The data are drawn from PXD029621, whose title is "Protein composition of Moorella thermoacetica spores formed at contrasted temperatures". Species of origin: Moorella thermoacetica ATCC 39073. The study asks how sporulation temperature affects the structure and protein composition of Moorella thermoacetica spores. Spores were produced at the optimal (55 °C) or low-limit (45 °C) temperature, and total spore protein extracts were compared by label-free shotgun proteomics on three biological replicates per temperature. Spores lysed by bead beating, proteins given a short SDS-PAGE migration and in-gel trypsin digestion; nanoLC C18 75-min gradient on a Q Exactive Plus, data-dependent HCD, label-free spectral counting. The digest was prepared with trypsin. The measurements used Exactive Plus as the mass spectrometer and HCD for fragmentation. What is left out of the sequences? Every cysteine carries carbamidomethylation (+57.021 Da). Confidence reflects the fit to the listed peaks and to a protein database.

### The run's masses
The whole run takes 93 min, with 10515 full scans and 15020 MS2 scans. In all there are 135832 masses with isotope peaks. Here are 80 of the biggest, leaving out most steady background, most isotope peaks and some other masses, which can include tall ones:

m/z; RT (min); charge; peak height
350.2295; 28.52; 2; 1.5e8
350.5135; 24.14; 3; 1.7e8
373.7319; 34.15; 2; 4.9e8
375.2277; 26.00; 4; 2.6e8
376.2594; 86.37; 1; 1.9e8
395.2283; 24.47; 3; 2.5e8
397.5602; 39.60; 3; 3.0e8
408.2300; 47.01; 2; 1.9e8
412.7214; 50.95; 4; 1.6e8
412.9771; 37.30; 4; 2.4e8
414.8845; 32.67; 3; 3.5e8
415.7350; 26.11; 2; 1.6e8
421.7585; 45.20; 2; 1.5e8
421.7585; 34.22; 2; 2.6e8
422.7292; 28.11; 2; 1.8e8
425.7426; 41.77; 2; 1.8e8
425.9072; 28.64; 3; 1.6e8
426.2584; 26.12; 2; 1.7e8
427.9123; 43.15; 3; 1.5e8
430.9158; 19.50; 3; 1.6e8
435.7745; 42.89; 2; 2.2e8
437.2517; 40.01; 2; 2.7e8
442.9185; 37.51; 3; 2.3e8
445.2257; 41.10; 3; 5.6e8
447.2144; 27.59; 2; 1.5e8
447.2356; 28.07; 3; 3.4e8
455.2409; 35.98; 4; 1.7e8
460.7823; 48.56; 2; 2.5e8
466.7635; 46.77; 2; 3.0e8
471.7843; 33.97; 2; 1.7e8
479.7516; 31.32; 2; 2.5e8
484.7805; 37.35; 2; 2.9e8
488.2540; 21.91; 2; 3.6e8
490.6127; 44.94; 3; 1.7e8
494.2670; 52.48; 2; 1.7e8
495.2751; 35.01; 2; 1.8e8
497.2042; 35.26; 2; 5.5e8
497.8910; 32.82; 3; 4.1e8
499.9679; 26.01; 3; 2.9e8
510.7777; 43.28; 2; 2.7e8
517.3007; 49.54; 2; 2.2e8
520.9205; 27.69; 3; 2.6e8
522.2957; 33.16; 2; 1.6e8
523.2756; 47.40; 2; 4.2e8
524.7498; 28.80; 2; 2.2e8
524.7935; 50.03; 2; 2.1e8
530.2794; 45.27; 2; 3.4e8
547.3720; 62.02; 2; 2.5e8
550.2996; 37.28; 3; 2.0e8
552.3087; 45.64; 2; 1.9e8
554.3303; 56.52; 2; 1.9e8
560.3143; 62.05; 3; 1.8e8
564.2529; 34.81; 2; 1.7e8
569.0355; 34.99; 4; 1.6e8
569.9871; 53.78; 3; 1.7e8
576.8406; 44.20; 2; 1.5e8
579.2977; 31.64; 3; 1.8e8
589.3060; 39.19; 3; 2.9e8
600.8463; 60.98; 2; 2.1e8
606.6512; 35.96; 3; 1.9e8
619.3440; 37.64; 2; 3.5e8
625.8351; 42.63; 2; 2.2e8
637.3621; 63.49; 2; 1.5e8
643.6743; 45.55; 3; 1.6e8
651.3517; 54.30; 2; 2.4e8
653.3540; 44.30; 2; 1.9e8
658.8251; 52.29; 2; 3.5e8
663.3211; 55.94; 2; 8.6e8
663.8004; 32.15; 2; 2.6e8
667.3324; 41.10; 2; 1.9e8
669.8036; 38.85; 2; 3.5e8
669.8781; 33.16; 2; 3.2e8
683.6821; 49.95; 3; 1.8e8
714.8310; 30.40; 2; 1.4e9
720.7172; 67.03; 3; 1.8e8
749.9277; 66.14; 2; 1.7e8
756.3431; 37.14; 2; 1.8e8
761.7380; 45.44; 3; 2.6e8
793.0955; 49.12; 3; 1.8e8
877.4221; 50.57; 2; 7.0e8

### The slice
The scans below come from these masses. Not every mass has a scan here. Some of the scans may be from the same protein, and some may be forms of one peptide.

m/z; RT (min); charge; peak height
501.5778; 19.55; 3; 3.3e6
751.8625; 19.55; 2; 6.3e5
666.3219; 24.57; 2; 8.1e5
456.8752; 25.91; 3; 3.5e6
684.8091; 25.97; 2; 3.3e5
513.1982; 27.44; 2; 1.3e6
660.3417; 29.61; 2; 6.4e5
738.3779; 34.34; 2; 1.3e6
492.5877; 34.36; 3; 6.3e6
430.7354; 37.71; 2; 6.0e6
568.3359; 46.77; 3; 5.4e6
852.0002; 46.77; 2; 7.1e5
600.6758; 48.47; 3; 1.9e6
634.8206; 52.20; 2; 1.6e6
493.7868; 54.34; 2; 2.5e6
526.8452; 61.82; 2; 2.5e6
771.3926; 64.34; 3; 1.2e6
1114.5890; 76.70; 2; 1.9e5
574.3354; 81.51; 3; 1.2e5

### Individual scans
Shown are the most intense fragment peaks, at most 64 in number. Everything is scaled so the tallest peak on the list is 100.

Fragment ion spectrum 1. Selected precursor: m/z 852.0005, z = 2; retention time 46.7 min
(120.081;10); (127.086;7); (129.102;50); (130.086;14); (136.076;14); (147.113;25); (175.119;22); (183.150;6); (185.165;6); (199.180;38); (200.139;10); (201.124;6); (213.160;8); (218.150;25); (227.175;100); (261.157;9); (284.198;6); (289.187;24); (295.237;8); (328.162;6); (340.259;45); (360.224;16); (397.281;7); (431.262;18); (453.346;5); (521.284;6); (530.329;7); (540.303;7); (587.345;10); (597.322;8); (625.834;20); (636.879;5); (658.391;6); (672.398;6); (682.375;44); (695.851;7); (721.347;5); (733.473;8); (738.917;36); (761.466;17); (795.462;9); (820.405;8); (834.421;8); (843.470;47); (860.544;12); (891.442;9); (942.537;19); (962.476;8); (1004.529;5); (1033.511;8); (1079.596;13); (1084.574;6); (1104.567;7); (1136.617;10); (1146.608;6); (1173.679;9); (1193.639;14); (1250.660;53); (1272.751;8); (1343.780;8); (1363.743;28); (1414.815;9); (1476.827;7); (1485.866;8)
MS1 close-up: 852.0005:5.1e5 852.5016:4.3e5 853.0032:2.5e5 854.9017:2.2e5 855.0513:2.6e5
Peptide call: ILILGGGHVGQQVAAAAK (99%)
Annotation: {"y1-H2O": 129.102, "y1-NH3": 130.086, "y1": 147.113, "a2": 199.180, "y2-H2O": 200.139, "y2-NH3": 201.124, "y2": 218.150, "b2": 227.175, "int ILG": 284.198, "y3": 289.187, "b3": 340.259, "y4": 360.224, "int LILG": 397.281, "y5": 431.262, "b4": 453.346, "y6": 530.329, "y11++": 540.303, "b12++": 587.345, "y13++": 597.322, "y14++": 625.834, "b13++": 636.879, "y7": 658.391, "b14++": 672.398, "y15++": 682.375, "a8": 733.473, "y16++": 738.917, "b8": 761.466, "y17++": 795.462, "y9": 843.470, "b9": 860.544, "y10": 942.537, "y11": 1079.596, "y12": 1136.617, "b12": 1173.679, "y13": 1193.639, "y14": 1250.660, "b13": 1272.751, "b14": 1343.780, "y15": 1363.743, "b15": 1414.815, "y16": 1476.827, "b16": 1485.866}

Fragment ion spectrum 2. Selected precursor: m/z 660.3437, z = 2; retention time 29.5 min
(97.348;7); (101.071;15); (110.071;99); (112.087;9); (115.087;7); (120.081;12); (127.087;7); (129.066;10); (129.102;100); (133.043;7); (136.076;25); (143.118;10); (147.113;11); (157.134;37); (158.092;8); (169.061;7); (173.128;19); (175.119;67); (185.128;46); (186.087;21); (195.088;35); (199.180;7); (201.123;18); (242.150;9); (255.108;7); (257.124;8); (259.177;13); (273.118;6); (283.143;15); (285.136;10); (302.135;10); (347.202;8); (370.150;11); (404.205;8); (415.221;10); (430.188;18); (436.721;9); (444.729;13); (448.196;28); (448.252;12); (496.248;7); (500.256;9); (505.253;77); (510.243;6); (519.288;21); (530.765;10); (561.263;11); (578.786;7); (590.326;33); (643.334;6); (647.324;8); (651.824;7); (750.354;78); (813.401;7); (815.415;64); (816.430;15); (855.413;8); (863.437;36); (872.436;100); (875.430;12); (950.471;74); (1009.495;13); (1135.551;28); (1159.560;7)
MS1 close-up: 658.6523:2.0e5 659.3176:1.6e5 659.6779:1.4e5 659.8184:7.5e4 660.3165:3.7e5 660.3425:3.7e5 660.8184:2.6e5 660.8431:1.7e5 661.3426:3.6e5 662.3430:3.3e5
Peptide call: LAGQSLCAATTAR (99%)
Annotation: {"Imm-Q": 101.071, "Imm-R-NH3": 112.087, "int AG": 129.066, "Imm-C(cam)": 133.043, "a2": 157.134, "y1-NH3": 158.092, "int SL-CO": 173.128, "y1": 175.119, "b2": 185.128, "int GQ": 186.087, "int SL": 201.123, "b3": 242.150, "int GQS-H2O": 255.108, "int AGQ": 257.124, "int GQS": 273.118, "y3": 347.202, "y4": 448.252, "y5": 519.288, "y10-H2O++": 530.765, "y6": 590.326, "precursor-NH3++": 651.824, "y7": 750.354, "y8": 863.437, "b9": 872.436, "y9": 950.471, "y11": 1135.551}
Likely interfering peptide: YFHGPAFSTHR, charge 2, m/z 660.32; its peaks: b3 448.196, y4 500.256, y5 647.324, y7 815.415, y9 1009.495

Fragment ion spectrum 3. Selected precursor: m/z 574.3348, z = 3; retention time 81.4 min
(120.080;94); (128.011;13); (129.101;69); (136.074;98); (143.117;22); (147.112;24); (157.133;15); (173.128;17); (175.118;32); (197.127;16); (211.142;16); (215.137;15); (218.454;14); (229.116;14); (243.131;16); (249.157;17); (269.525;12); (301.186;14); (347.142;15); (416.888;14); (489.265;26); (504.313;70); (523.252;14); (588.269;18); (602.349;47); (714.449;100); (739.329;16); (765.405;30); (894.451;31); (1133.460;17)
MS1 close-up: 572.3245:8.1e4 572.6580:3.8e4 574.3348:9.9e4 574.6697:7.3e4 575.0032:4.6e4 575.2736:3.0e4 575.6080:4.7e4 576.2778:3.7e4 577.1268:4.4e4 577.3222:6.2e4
Peptide call: KYVLPLLEYLDQVK (99%)
Annotation: {"y1-H2O": 129.101, "Imm-Y": 136.074, "y1": 147.112, "int LP": 211.142, "int LE-CO": 215.137, "int LD": 229.116, "int LE": 243.131, "b5++": 301.186, "y4": 489.265, "b4": 504.313, "y5": 602.349, "b6": 714.449, "y6": 765.405, "y7": 894.451}

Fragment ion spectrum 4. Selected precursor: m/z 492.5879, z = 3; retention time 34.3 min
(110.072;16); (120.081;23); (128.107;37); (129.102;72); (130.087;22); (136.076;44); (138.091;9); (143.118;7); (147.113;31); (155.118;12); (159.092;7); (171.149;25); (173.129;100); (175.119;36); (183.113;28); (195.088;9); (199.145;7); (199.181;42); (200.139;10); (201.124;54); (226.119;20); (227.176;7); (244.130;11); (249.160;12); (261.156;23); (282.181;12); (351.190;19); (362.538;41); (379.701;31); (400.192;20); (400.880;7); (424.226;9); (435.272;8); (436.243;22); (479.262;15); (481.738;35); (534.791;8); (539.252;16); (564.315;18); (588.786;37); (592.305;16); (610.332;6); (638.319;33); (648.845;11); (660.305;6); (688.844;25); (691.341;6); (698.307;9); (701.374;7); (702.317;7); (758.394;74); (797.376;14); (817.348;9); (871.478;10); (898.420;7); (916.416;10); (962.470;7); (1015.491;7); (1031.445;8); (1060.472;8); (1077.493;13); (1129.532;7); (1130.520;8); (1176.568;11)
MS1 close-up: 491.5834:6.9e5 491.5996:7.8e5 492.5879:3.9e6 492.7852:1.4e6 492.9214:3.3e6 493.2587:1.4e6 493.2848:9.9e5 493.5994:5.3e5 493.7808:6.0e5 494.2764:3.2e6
Peptide call: VTVVDDRPDFANK (99%)
Annotation: {"Imm-F": 120.081, "y1-H2O": 129.102, "y1-NH3": 130.087, "y1": 147.113, "int VV-CO": 171.149, "a2": 173.129, "b2-H2O": 183.113, "int VV": 199.145, "b2": 201.124, "y2-NH3": 244.130, "y2": 261.156, "b3-H2O": 282.181, "y7++": 424.226, "y4": 479.262, "y8++": 481.738, "y9++": 539.252, "y10++": 588.786, "y11++": 638.319, "y12++": 688.844, "y6": 691.341, "y8": 962.470, "y9-NH3": 1060.472, "y9": 1077.493, "y10": 1176.568}

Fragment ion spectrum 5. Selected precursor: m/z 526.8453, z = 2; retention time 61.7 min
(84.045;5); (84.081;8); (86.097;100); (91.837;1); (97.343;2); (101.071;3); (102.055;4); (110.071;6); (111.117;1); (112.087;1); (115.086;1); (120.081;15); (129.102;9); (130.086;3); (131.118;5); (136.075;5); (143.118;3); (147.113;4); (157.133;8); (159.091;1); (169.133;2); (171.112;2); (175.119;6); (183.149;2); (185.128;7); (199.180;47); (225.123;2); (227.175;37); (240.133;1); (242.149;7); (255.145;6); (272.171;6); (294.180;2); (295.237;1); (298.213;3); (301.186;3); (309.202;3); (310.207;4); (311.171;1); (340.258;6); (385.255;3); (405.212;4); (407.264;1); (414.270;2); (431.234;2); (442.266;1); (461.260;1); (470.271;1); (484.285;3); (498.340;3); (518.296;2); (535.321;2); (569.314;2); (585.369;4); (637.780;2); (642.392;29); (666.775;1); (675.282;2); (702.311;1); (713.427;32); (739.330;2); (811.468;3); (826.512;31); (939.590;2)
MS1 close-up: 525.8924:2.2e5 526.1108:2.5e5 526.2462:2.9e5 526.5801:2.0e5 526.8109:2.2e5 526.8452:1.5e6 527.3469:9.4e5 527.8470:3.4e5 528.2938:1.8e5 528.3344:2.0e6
Peptide call: LLLAGSILPR (99%)
Annotation: {"Imm-L/I": 86.097, "Imm-R-NH3": 112.087, "int LA-CO": 157.133, "y1": 175.119, "int LA": 185.128, "a2": 199.180, "b2": 227.175, "int LAG": 242.149, "y2-NH3": 255.145, "y2": 272.171, "int LLA": 298.213, "b3": 340.258, "y3": 385.255, "y4": 498.340, "y5": 585.369, "y6": 642.392, "y7": 713.427, "y8": 826.512, "y9": 939.590}

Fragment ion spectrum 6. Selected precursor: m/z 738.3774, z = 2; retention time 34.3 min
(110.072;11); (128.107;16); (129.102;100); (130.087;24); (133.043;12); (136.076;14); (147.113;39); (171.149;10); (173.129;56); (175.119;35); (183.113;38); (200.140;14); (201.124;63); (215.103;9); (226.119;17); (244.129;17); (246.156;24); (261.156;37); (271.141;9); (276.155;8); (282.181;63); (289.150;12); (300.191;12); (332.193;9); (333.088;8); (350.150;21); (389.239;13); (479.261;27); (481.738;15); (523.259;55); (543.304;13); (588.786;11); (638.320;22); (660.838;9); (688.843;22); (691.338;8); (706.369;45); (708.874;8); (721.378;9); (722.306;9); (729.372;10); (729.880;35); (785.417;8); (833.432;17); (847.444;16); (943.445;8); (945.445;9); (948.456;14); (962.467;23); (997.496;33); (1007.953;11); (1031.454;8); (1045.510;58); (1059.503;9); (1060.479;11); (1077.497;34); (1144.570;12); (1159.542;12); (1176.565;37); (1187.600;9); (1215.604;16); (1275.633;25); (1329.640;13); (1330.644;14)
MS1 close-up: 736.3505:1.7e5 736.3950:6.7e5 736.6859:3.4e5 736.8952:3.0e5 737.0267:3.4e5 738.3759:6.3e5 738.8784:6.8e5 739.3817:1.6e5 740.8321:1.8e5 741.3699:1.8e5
The same neutral mass as scan 4, at another charge and at about the same time. The peaks in common include that scan's y6, y8, y8++, y9, y10, y10++, y11++ and y12++.
Peptide call: VTVVDDRPDFANK (99%)
Annotation: {"y1-H2O": 129.102, "y1-NH3": 130.087, "y1": 147.113, "a2": 173.129, "b2-H2O": 183.113, "b2": 201.124, "int VD": 215.103, "y2-NH3": 244.129, "y2": 261.156, "b3-H2O": 282.181, "b3": 300.191, "y3": 332.193, "y4": 479.261, "y8++": 481.738, "y10++": 588.786, "y11++": 638.320, "y12++": 688.843, "y6": 691.338, "precursor-H2O++": 729.372, "b7": 785.417, "y7": 847.444, "y8-NH3": 945.445, "y8": 962.467, "b9": 997.496, "y9-NH3": 1060.479, "y9": 1077.497, "b10": 1144.570, "y10-NH3": 1159.542, "y10": 1176.565, "a11": 1187.600, "b11": 1215.604, "y11": 1275.633, "b12": 1329.640, "b12 iso1": 1330.644}

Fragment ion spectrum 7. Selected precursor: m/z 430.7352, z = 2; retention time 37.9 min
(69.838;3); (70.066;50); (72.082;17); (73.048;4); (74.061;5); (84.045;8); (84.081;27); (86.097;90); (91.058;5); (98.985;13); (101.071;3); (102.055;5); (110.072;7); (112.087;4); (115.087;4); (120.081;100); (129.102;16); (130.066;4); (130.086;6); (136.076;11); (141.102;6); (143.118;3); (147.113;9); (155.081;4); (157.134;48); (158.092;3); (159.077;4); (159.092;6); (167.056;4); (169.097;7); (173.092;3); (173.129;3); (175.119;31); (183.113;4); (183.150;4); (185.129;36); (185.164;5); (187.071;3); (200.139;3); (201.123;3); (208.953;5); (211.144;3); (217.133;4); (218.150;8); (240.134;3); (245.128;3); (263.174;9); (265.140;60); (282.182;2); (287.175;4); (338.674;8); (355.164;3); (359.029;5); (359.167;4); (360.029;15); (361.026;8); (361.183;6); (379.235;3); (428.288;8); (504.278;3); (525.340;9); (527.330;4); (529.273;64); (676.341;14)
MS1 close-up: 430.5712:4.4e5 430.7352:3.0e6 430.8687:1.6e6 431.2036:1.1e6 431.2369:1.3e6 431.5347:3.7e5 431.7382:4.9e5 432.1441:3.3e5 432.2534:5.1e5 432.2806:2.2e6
Peptide call: ALFPAADR (90%)
Annotation: {"Imm-P": 70.066, "Imm-L/I": 86.097, "Imm-R-NH3": 112.087, "Imm-F": 120.081, "int PA-CO": 141.102, "a2": 157.134, "y1-NH3": 158.092, "int AD-CO": 159.077, "int PA": 169.097, "y1": 175.119, "b2": 185.129, "int AD": 187.071, "int FP-CO": 217.133, "int PAA": 240.134, "int FP": 245.128, "y5++": 265.140, "y6++": 338.674, "int PAAD": 355.164, "y3": 361.183, "y5": 529.273, "y6": 676.341}

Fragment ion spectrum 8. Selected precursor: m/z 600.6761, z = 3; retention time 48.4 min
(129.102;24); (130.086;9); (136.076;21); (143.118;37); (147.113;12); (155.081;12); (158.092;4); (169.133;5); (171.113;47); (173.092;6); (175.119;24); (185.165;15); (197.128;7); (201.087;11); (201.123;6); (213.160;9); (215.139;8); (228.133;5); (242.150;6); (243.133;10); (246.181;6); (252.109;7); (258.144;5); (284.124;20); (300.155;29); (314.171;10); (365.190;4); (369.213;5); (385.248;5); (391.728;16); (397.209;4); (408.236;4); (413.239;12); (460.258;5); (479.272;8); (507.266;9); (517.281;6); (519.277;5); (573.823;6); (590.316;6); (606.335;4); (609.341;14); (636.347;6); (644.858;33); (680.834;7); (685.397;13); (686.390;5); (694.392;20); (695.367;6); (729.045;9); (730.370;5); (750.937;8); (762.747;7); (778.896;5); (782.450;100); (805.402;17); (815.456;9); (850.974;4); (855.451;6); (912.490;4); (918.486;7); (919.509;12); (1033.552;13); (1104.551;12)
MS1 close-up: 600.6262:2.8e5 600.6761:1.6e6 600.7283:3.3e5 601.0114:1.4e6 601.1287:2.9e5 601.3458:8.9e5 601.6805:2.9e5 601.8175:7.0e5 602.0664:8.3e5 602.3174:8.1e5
Peptide call: VAELVAAINHPPTAAAVR (99%)
Annotation: {"a2": 143.118, "int TA-H2O": 155.081, "y1-NH3": 158.092, "b2": 171.113, "int TA": 173.092, "y1": 175.119, "int LV-CO": 185.165, "int AE": 201.087, "int LV": 213.160, "int EL-CO": 215.139, "int IN": 228.133, "int VAA": 242.150, "int EL": 243.133, "int NH": 252.109, "b3": 300.155, "int AEL": 314.171, "int INH": 365.190, "y8++": 391.728, "b4": 413.239, "y9++": 460.258, "y10++": 517.281, "y11++": 573.823, "y12++": 609.341, "y13-NH3++": 636.347, "y13++": 644.858, "y7": 685.397, "y14++": 694.392, "y15++": 750.937, "y8": 782.450, "y16++": 815.456, "y17++": 850.974, "y9": 919.509, "y10": 1033.552}

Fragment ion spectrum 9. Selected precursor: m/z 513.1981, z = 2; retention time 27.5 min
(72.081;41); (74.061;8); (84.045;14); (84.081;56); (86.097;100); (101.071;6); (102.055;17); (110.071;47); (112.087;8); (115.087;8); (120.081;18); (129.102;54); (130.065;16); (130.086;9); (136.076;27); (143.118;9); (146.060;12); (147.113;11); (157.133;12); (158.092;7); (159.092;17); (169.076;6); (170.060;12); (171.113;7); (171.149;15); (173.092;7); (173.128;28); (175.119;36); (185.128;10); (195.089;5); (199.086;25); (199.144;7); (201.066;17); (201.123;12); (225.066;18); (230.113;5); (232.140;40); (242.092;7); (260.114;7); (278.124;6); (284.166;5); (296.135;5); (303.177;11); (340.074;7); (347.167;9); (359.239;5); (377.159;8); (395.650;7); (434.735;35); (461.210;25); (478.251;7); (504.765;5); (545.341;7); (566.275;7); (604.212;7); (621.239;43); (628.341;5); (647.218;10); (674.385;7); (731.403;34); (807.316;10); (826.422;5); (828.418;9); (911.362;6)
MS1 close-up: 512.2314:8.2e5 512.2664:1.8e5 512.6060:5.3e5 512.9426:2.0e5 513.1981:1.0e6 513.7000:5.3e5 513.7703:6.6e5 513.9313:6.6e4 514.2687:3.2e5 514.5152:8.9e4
Peptide call: no confident match

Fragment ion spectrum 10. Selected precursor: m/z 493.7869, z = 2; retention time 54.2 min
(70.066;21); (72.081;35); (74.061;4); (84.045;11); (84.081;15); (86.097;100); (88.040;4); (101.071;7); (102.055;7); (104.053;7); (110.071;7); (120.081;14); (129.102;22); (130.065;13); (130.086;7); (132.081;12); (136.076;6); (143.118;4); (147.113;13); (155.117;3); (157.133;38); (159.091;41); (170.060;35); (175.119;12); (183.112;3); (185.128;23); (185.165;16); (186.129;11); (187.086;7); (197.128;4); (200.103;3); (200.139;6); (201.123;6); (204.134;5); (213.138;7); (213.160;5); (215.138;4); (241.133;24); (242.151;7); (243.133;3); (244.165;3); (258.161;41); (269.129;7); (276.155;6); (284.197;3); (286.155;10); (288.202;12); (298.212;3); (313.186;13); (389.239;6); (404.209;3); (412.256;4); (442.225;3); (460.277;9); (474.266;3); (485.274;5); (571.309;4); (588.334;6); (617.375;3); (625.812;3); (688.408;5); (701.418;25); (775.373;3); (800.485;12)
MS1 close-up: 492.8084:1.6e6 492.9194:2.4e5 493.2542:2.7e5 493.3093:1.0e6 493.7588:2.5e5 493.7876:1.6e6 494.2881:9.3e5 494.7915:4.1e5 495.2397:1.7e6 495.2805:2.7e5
Peptide call: WVIQALEK (99%)
Annotation: {"Imm-V": 72.081, "Imm-E-H2O": 84.045, "Imm-K-NH3": 84.081, "Imm-L/I": 86.097, "Imm-Q": 101.071, "Imm-E": 102.055, "y1-H2O": 129.102, "y1-NH3": 130.086, "y1": 147.113, "int AL-CO": 157.133, "Imm-W": 159.091, "int AL": 185.128, "int VI-CO": 185.165, "int QA": 200.103, "int VI": 213.160, "int LE-CO": 215.138, "int IQ": 242.151, "int LE": 243.133, "a2": 258.161, "y2": 276.155, "b2": 286.155, "int IQA": 313.186, "y3": 389.239, "int VIQA": 412.256, "y4": 460.277, "precursor-NH3++": 485.274, "y5-NH3": 571.309, "y5": 588.334, "y6": 701.418, "y7": 800.485}

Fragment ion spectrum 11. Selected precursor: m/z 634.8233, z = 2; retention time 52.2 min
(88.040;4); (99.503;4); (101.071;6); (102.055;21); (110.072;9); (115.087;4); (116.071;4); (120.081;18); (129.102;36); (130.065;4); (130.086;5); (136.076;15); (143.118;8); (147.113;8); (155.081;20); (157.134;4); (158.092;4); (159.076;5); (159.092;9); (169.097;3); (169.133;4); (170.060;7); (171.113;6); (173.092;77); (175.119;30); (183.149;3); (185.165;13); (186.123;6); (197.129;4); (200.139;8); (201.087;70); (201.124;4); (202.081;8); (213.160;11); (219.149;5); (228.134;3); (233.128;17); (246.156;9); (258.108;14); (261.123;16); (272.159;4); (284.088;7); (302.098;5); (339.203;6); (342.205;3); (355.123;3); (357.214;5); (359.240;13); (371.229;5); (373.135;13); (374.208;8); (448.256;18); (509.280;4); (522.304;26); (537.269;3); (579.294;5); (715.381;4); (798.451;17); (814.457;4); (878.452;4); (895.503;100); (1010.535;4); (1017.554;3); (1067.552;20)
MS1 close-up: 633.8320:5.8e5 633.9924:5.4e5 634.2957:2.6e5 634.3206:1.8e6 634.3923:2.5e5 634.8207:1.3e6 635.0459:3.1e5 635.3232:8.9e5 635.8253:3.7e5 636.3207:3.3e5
Peptide call: AEGDPYLYLAR isolated at M+1 (99%)
Annotation: {"Imm-D": 88.040, "Imm-E": 102.055, "Imm-Y": 136.076, "y1-NH3": 158.092, "a2": 173.092, "y1": 175.119, "b2": 201.087, "int PY-CO": 233.128, "y2": 246.156, "b3": 258.108, "int PY": 261.123, "int EGD-H2O": 284.088, "int EGD": 302.098, "b4-H2O": 355.123, "y3": 359.240, "b4": 373.135, "int PYL": 374.208, "y7++": 448.256, "y4": 522.304, "int PYLY": 537.269, "y6": 798.451, "y7": 895.503, "y8": 1010.535, "y9": 1067.552}

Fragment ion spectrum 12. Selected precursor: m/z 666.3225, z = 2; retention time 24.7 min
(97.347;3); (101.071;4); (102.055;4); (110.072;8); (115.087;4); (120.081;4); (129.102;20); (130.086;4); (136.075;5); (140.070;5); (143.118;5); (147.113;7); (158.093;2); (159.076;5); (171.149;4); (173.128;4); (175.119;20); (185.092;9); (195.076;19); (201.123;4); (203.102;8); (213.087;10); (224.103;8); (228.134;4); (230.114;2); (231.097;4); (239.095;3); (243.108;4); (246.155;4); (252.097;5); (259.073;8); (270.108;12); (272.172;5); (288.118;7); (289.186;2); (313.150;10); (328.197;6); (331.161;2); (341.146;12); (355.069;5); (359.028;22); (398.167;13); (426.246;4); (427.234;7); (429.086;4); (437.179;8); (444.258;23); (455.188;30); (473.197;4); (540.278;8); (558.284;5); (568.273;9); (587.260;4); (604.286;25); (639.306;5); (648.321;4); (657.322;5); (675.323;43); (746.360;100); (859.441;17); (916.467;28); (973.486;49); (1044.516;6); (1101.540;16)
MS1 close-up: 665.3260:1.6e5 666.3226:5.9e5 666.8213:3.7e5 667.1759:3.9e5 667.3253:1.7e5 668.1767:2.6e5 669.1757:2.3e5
Peptide call: ETGAGGIAACPTAR (99%)
Annotation: {"a1": 102.055, "y1-NH3": 158.093, "int TG": 159.076, "y1": 175.119, "a2": 203.102, "b2-H2O": 213.087, "int GGI": 228.134, "int TGA": 230.114, "b2": 231.097, "int GAGG": 243.108, "y2": 246.155, "b3-H2O": 270.108, "b3": 288.118, "b4-H2O": 341.146, "b5-H2O": 398.167, "y4-H2O": 426.246, "y4-NH3": 427.234, "y4": 444.258, "b6-H2O": 455.188, "b6": 473.197, "b7-H2O": 568.273, "y5-NH3": 587.260, "y5": 604.286, "b8-H2O": 639.306, "b8": 657.322, "y6": 675.323, "y7": 746.360, "y8": 859.441, "y9": 916.467, "y10": 973.486, "y11": 1044.516, "y12": 1101.540}

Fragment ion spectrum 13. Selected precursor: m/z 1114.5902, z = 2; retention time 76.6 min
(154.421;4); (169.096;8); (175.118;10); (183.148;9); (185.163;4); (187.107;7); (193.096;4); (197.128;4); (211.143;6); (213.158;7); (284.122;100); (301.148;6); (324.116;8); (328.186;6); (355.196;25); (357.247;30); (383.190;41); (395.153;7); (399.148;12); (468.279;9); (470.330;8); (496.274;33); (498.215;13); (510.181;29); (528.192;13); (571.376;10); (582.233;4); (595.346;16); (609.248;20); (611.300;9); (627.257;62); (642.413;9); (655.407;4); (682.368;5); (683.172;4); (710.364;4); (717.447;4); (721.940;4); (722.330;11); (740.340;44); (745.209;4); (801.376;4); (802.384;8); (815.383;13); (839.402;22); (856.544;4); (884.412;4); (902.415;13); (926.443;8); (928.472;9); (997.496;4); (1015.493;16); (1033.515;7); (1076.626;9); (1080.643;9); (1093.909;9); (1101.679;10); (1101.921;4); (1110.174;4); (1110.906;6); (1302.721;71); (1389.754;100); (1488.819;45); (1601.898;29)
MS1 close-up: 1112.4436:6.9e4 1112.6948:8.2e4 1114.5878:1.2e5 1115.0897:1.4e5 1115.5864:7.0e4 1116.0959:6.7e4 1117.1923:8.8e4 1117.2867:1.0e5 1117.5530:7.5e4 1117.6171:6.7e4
Peptide call: EDPADVLVSPEGYTLATLPIK (99%)
Annotation: {"int PA": 169.096, "int LP-CO": 183.148, "int VL-CO": 185.163, "int VS": 187.107, "int LP": 211.143, "int VL": 213.158, "int DPA": 284.122, "b3-H2O": 324.116, "int DVL": 328.186, "y3": 357.247, "int PADV": 383.190, "b4-H2O": 395.153, "int DPAD": 399.148, "y4": 470.330, "int PADVL": 496.274, "b5-H2O": 510.181, "b5": 528.192, "y5": 571.376, "b6-H2O": 609.248, "b6": 627.257, "y6": 642.413, "b7-H2O": 722.330, "b7": 740.340, "b8": 839.402, "y8": 856.544, "b9": 926.443, "y10": 1076.626, "y12": 1302.721, "y13": 1389.754, "y14": 1488.819, "y15": 1601.898}

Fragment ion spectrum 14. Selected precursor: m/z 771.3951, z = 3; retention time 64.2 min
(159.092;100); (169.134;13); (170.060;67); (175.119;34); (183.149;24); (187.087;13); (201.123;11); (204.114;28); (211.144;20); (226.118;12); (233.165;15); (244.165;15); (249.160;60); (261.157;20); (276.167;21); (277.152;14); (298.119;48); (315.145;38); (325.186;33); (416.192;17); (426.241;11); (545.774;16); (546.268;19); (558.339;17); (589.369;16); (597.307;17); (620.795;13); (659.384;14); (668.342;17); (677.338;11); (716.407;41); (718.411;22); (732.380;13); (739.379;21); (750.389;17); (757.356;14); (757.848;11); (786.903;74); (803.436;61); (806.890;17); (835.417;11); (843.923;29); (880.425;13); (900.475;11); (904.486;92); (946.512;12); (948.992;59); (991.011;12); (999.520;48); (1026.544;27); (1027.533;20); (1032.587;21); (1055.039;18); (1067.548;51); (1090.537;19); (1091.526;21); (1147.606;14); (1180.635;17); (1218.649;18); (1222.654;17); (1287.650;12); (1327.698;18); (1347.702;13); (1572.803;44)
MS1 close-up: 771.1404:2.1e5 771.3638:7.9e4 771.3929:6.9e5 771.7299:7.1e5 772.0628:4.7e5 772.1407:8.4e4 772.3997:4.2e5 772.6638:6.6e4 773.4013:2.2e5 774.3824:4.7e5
Peptide call: WQTPLNPQEADKWETVITR (99%)
Annotation: {"Imm-W": 159.092, "y1": 175.119, "int PL-CO": 183.149, "int TV": 201.123, "int PL": 211.144, "int PQ": 226.118, "y2": 276.167, "b2-NH3": 298.119, "b2": 315.145, "int PLN": 325.186, "b3": 416.192, "y5": 589.369, "y6": 718.411, "y13++": 786.903, "y14-NH3++": 835.417, "y14++": 843.923, "y15++": 900.475, "y7": 904.486, "y16++": 948.992, "y17-NH3++": 991.011, "y17++": 999.520, "y8": 1032.587, "y18-NH3++": 1055.039, "y9": 1147.606, "y10": 1218.649, "y11": 1347.702, "y13": 1572.803}

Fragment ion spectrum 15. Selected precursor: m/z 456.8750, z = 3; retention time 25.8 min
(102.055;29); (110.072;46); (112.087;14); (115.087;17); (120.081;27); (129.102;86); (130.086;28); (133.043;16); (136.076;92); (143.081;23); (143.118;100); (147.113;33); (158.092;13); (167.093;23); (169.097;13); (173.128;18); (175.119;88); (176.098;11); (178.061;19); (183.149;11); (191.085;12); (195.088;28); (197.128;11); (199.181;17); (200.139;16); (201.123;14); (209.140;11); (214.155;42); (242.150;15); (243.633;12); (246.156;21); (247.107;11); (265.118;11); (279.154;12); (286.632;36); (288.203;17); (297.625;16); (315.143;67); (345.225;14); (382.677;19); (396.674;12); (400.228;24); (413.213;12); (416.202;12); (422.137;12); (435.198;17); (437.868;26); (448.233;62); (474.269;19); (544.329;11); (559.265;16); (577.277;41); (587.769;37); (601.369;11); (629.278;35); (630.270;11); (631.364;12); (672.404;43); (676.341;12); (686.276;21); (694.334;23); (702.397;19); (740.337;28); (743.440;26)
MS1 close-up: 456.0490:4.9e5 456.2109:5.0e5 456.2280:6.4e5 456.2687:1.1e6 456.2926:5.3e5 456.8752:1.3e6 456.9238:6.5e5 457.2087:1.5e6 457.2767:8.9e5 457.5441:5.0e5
Peptide call: GHRYDYECLR (99%)
Annotation: {"Imm-E": 102.055, "Imm-H": 110.072, "Imm-R-NH3": 112.087, "Imm-C(cam)": 133.043, "Imm-Y": 136.076, "y1-NH3": 158.092, "a2": 167.093, "y1": 175.119, "b3++": 176.098, "b2": 195.088, "y2": 288.203, "b5++": 315.143, "b6++": 396.674, "int RYD": 435.198, "y9+++": 437.868, "y3": 448.233, "y4-H2O": 559.265, "y4": 577.277, "y8++": 587.769, "b5": 629.278, "y5": 740.337}

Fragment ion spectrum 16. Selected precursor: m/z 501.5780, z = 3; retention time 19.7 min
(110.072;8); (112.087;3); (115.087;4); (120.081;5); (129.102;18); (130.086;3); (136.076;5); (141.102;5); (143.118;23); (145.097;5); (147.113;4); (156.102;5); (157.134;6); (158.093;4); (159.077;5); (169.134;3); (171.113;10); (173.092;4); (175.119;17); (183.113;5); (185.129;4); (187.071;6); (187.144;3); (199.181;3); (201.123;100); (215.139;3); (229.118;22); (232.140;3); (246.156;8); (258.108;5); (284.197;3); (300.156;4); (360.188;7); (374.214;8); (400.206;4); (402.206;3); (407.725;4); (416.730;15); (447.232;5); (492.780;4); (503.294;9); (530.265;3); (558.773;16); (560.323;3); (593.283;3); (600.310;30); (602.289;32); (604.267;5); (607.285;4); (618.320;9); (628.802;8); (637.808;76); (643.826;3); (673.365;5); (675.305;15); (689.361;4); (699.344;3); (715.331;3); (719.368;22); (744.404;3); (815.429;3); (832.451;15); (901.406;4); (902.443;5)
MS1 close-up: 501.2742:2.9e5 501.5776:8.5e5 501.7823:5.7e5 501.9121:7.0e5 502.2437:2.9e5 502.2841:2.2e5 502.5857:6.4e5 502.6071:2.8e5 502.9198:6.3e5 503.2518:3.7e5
Peptide call: DIASGSTRDPEAAGR (99%)
Annotation: {"Imm-R-NH3": 112.087, "int IA-CO": 157.134, "y1-NH3": 158.093, "int AS": 159.077, "y1": 175.119, "int IA": 185.129, "a2": 201.123, "b2": 229.118, "y2": 232.140, "b3": 300.156, "y4": 374.214, "y10++": 530.265, "y11++": 558.773, "y12-H2O++": 593.283, "y6": 600.310, "y12++": 602.289, "y13-H2O++": 628.802, "y13++": 637.808, "y7": 715.331}

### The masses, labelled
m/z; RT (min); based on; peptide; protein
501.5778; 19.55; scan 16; DIASGSTRDPEAAGR; hemC
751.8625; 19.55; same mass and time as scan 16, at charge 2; DIASGSTRDPEAAGR; hemC
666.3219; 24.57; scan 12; ETGAGGIAACPTAR; L-serine dehydratase (Q2RH45)
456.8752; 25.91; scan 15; GHRYDYECLR; Xanthine dehydrogenase subunit A (A0AAC9MUN8)
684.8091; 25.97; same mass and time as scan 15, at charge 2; GHRYDYECLR; Xanthine dehydrogenase subunit A (A0AAC9MUN8)
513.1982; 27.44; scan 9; not assigned; -
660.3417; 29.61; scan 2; LAGQSLCAATTAR; L-serine dehydratase (Q2RH45)
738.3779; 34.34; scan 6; VTVVDDRPDFANK; Xanthine dehydrogenase subunit A (A0AAC9MUN8)
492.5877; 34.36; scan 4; VTVVDDRPDFANK; Xanthine dehydrogenase subunit A (A0AAC9MUN8)
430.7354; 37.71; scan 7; ALFPAADR; Xanthine dehydrogenase subunit A (A0AAC9MUN8)
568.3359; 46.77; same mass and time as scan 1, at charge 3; ILILGGGHVGQQVAAAAK; Xanthine dehydrogenase subunit A (A0AAC9MUN8)
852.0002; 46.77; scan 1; ILILGGGHVGQQVAAAAK; Xanthine dehydrogenase subunit A (A0AAC9MUN8)
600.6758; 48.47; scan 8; VAELVAAINHPPTAAAVR; hemC
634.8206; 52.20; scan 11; AEGDPYLYLAR isolated at M+1; 2-hydroxyglutaryl-CoA dehydratase, D-component (Q2RJR7)
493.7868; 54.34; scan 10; WVIQALEK; hemC
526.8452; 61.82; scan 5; LLLAGSILPR; 2-hydroxyglutaryl-CoA dehydratase, D-component (Q2RJR7)
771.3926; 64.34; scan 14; WQTPLNPQEADKWETVITR; 2-hydroxyglutaryl-CoA dehydratase, D-component (Q2RJR7)
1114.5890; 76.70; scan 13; EDPADVLVSPEGYTLATLPIK; hemC
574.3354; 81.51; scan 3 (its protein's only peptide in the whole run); KYVLPLLEYLDQVK; selB (rests on one peptide)

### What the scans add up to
- Scans 1, 4, 6, 7 and 15: 4 peptides of Xanthine dehydrogenase subunit A (pucA_2, A0AAC9MUN8, Neomoorella thermoacetica). These scans cover residues 99-116, 122-142 and 169-178 of its 249 residues.
- Scans 2 and 12: 2 peptides of L-serine dehydratase (Moth_1946, Q2RH45). These scans cover residues 84-96 and 272-285 of its 313 residues.
- Scans 5, 11 and 14: 3 peptides of 2-hydroxyglutaryl-CoA dehydratase, D-component (Moth_1007, Q2RJR7). These scans cover residues 173-191, 206-215 and 247-257 of its 349 residues.
- Scans 8, 10, 13 and 16: 4 peptides of Porphobilinogen deaminase (hemC, Q2RJ26). These scans cover residues 20-27, 100-120, 210-227 and 272-286 of its 313 residues.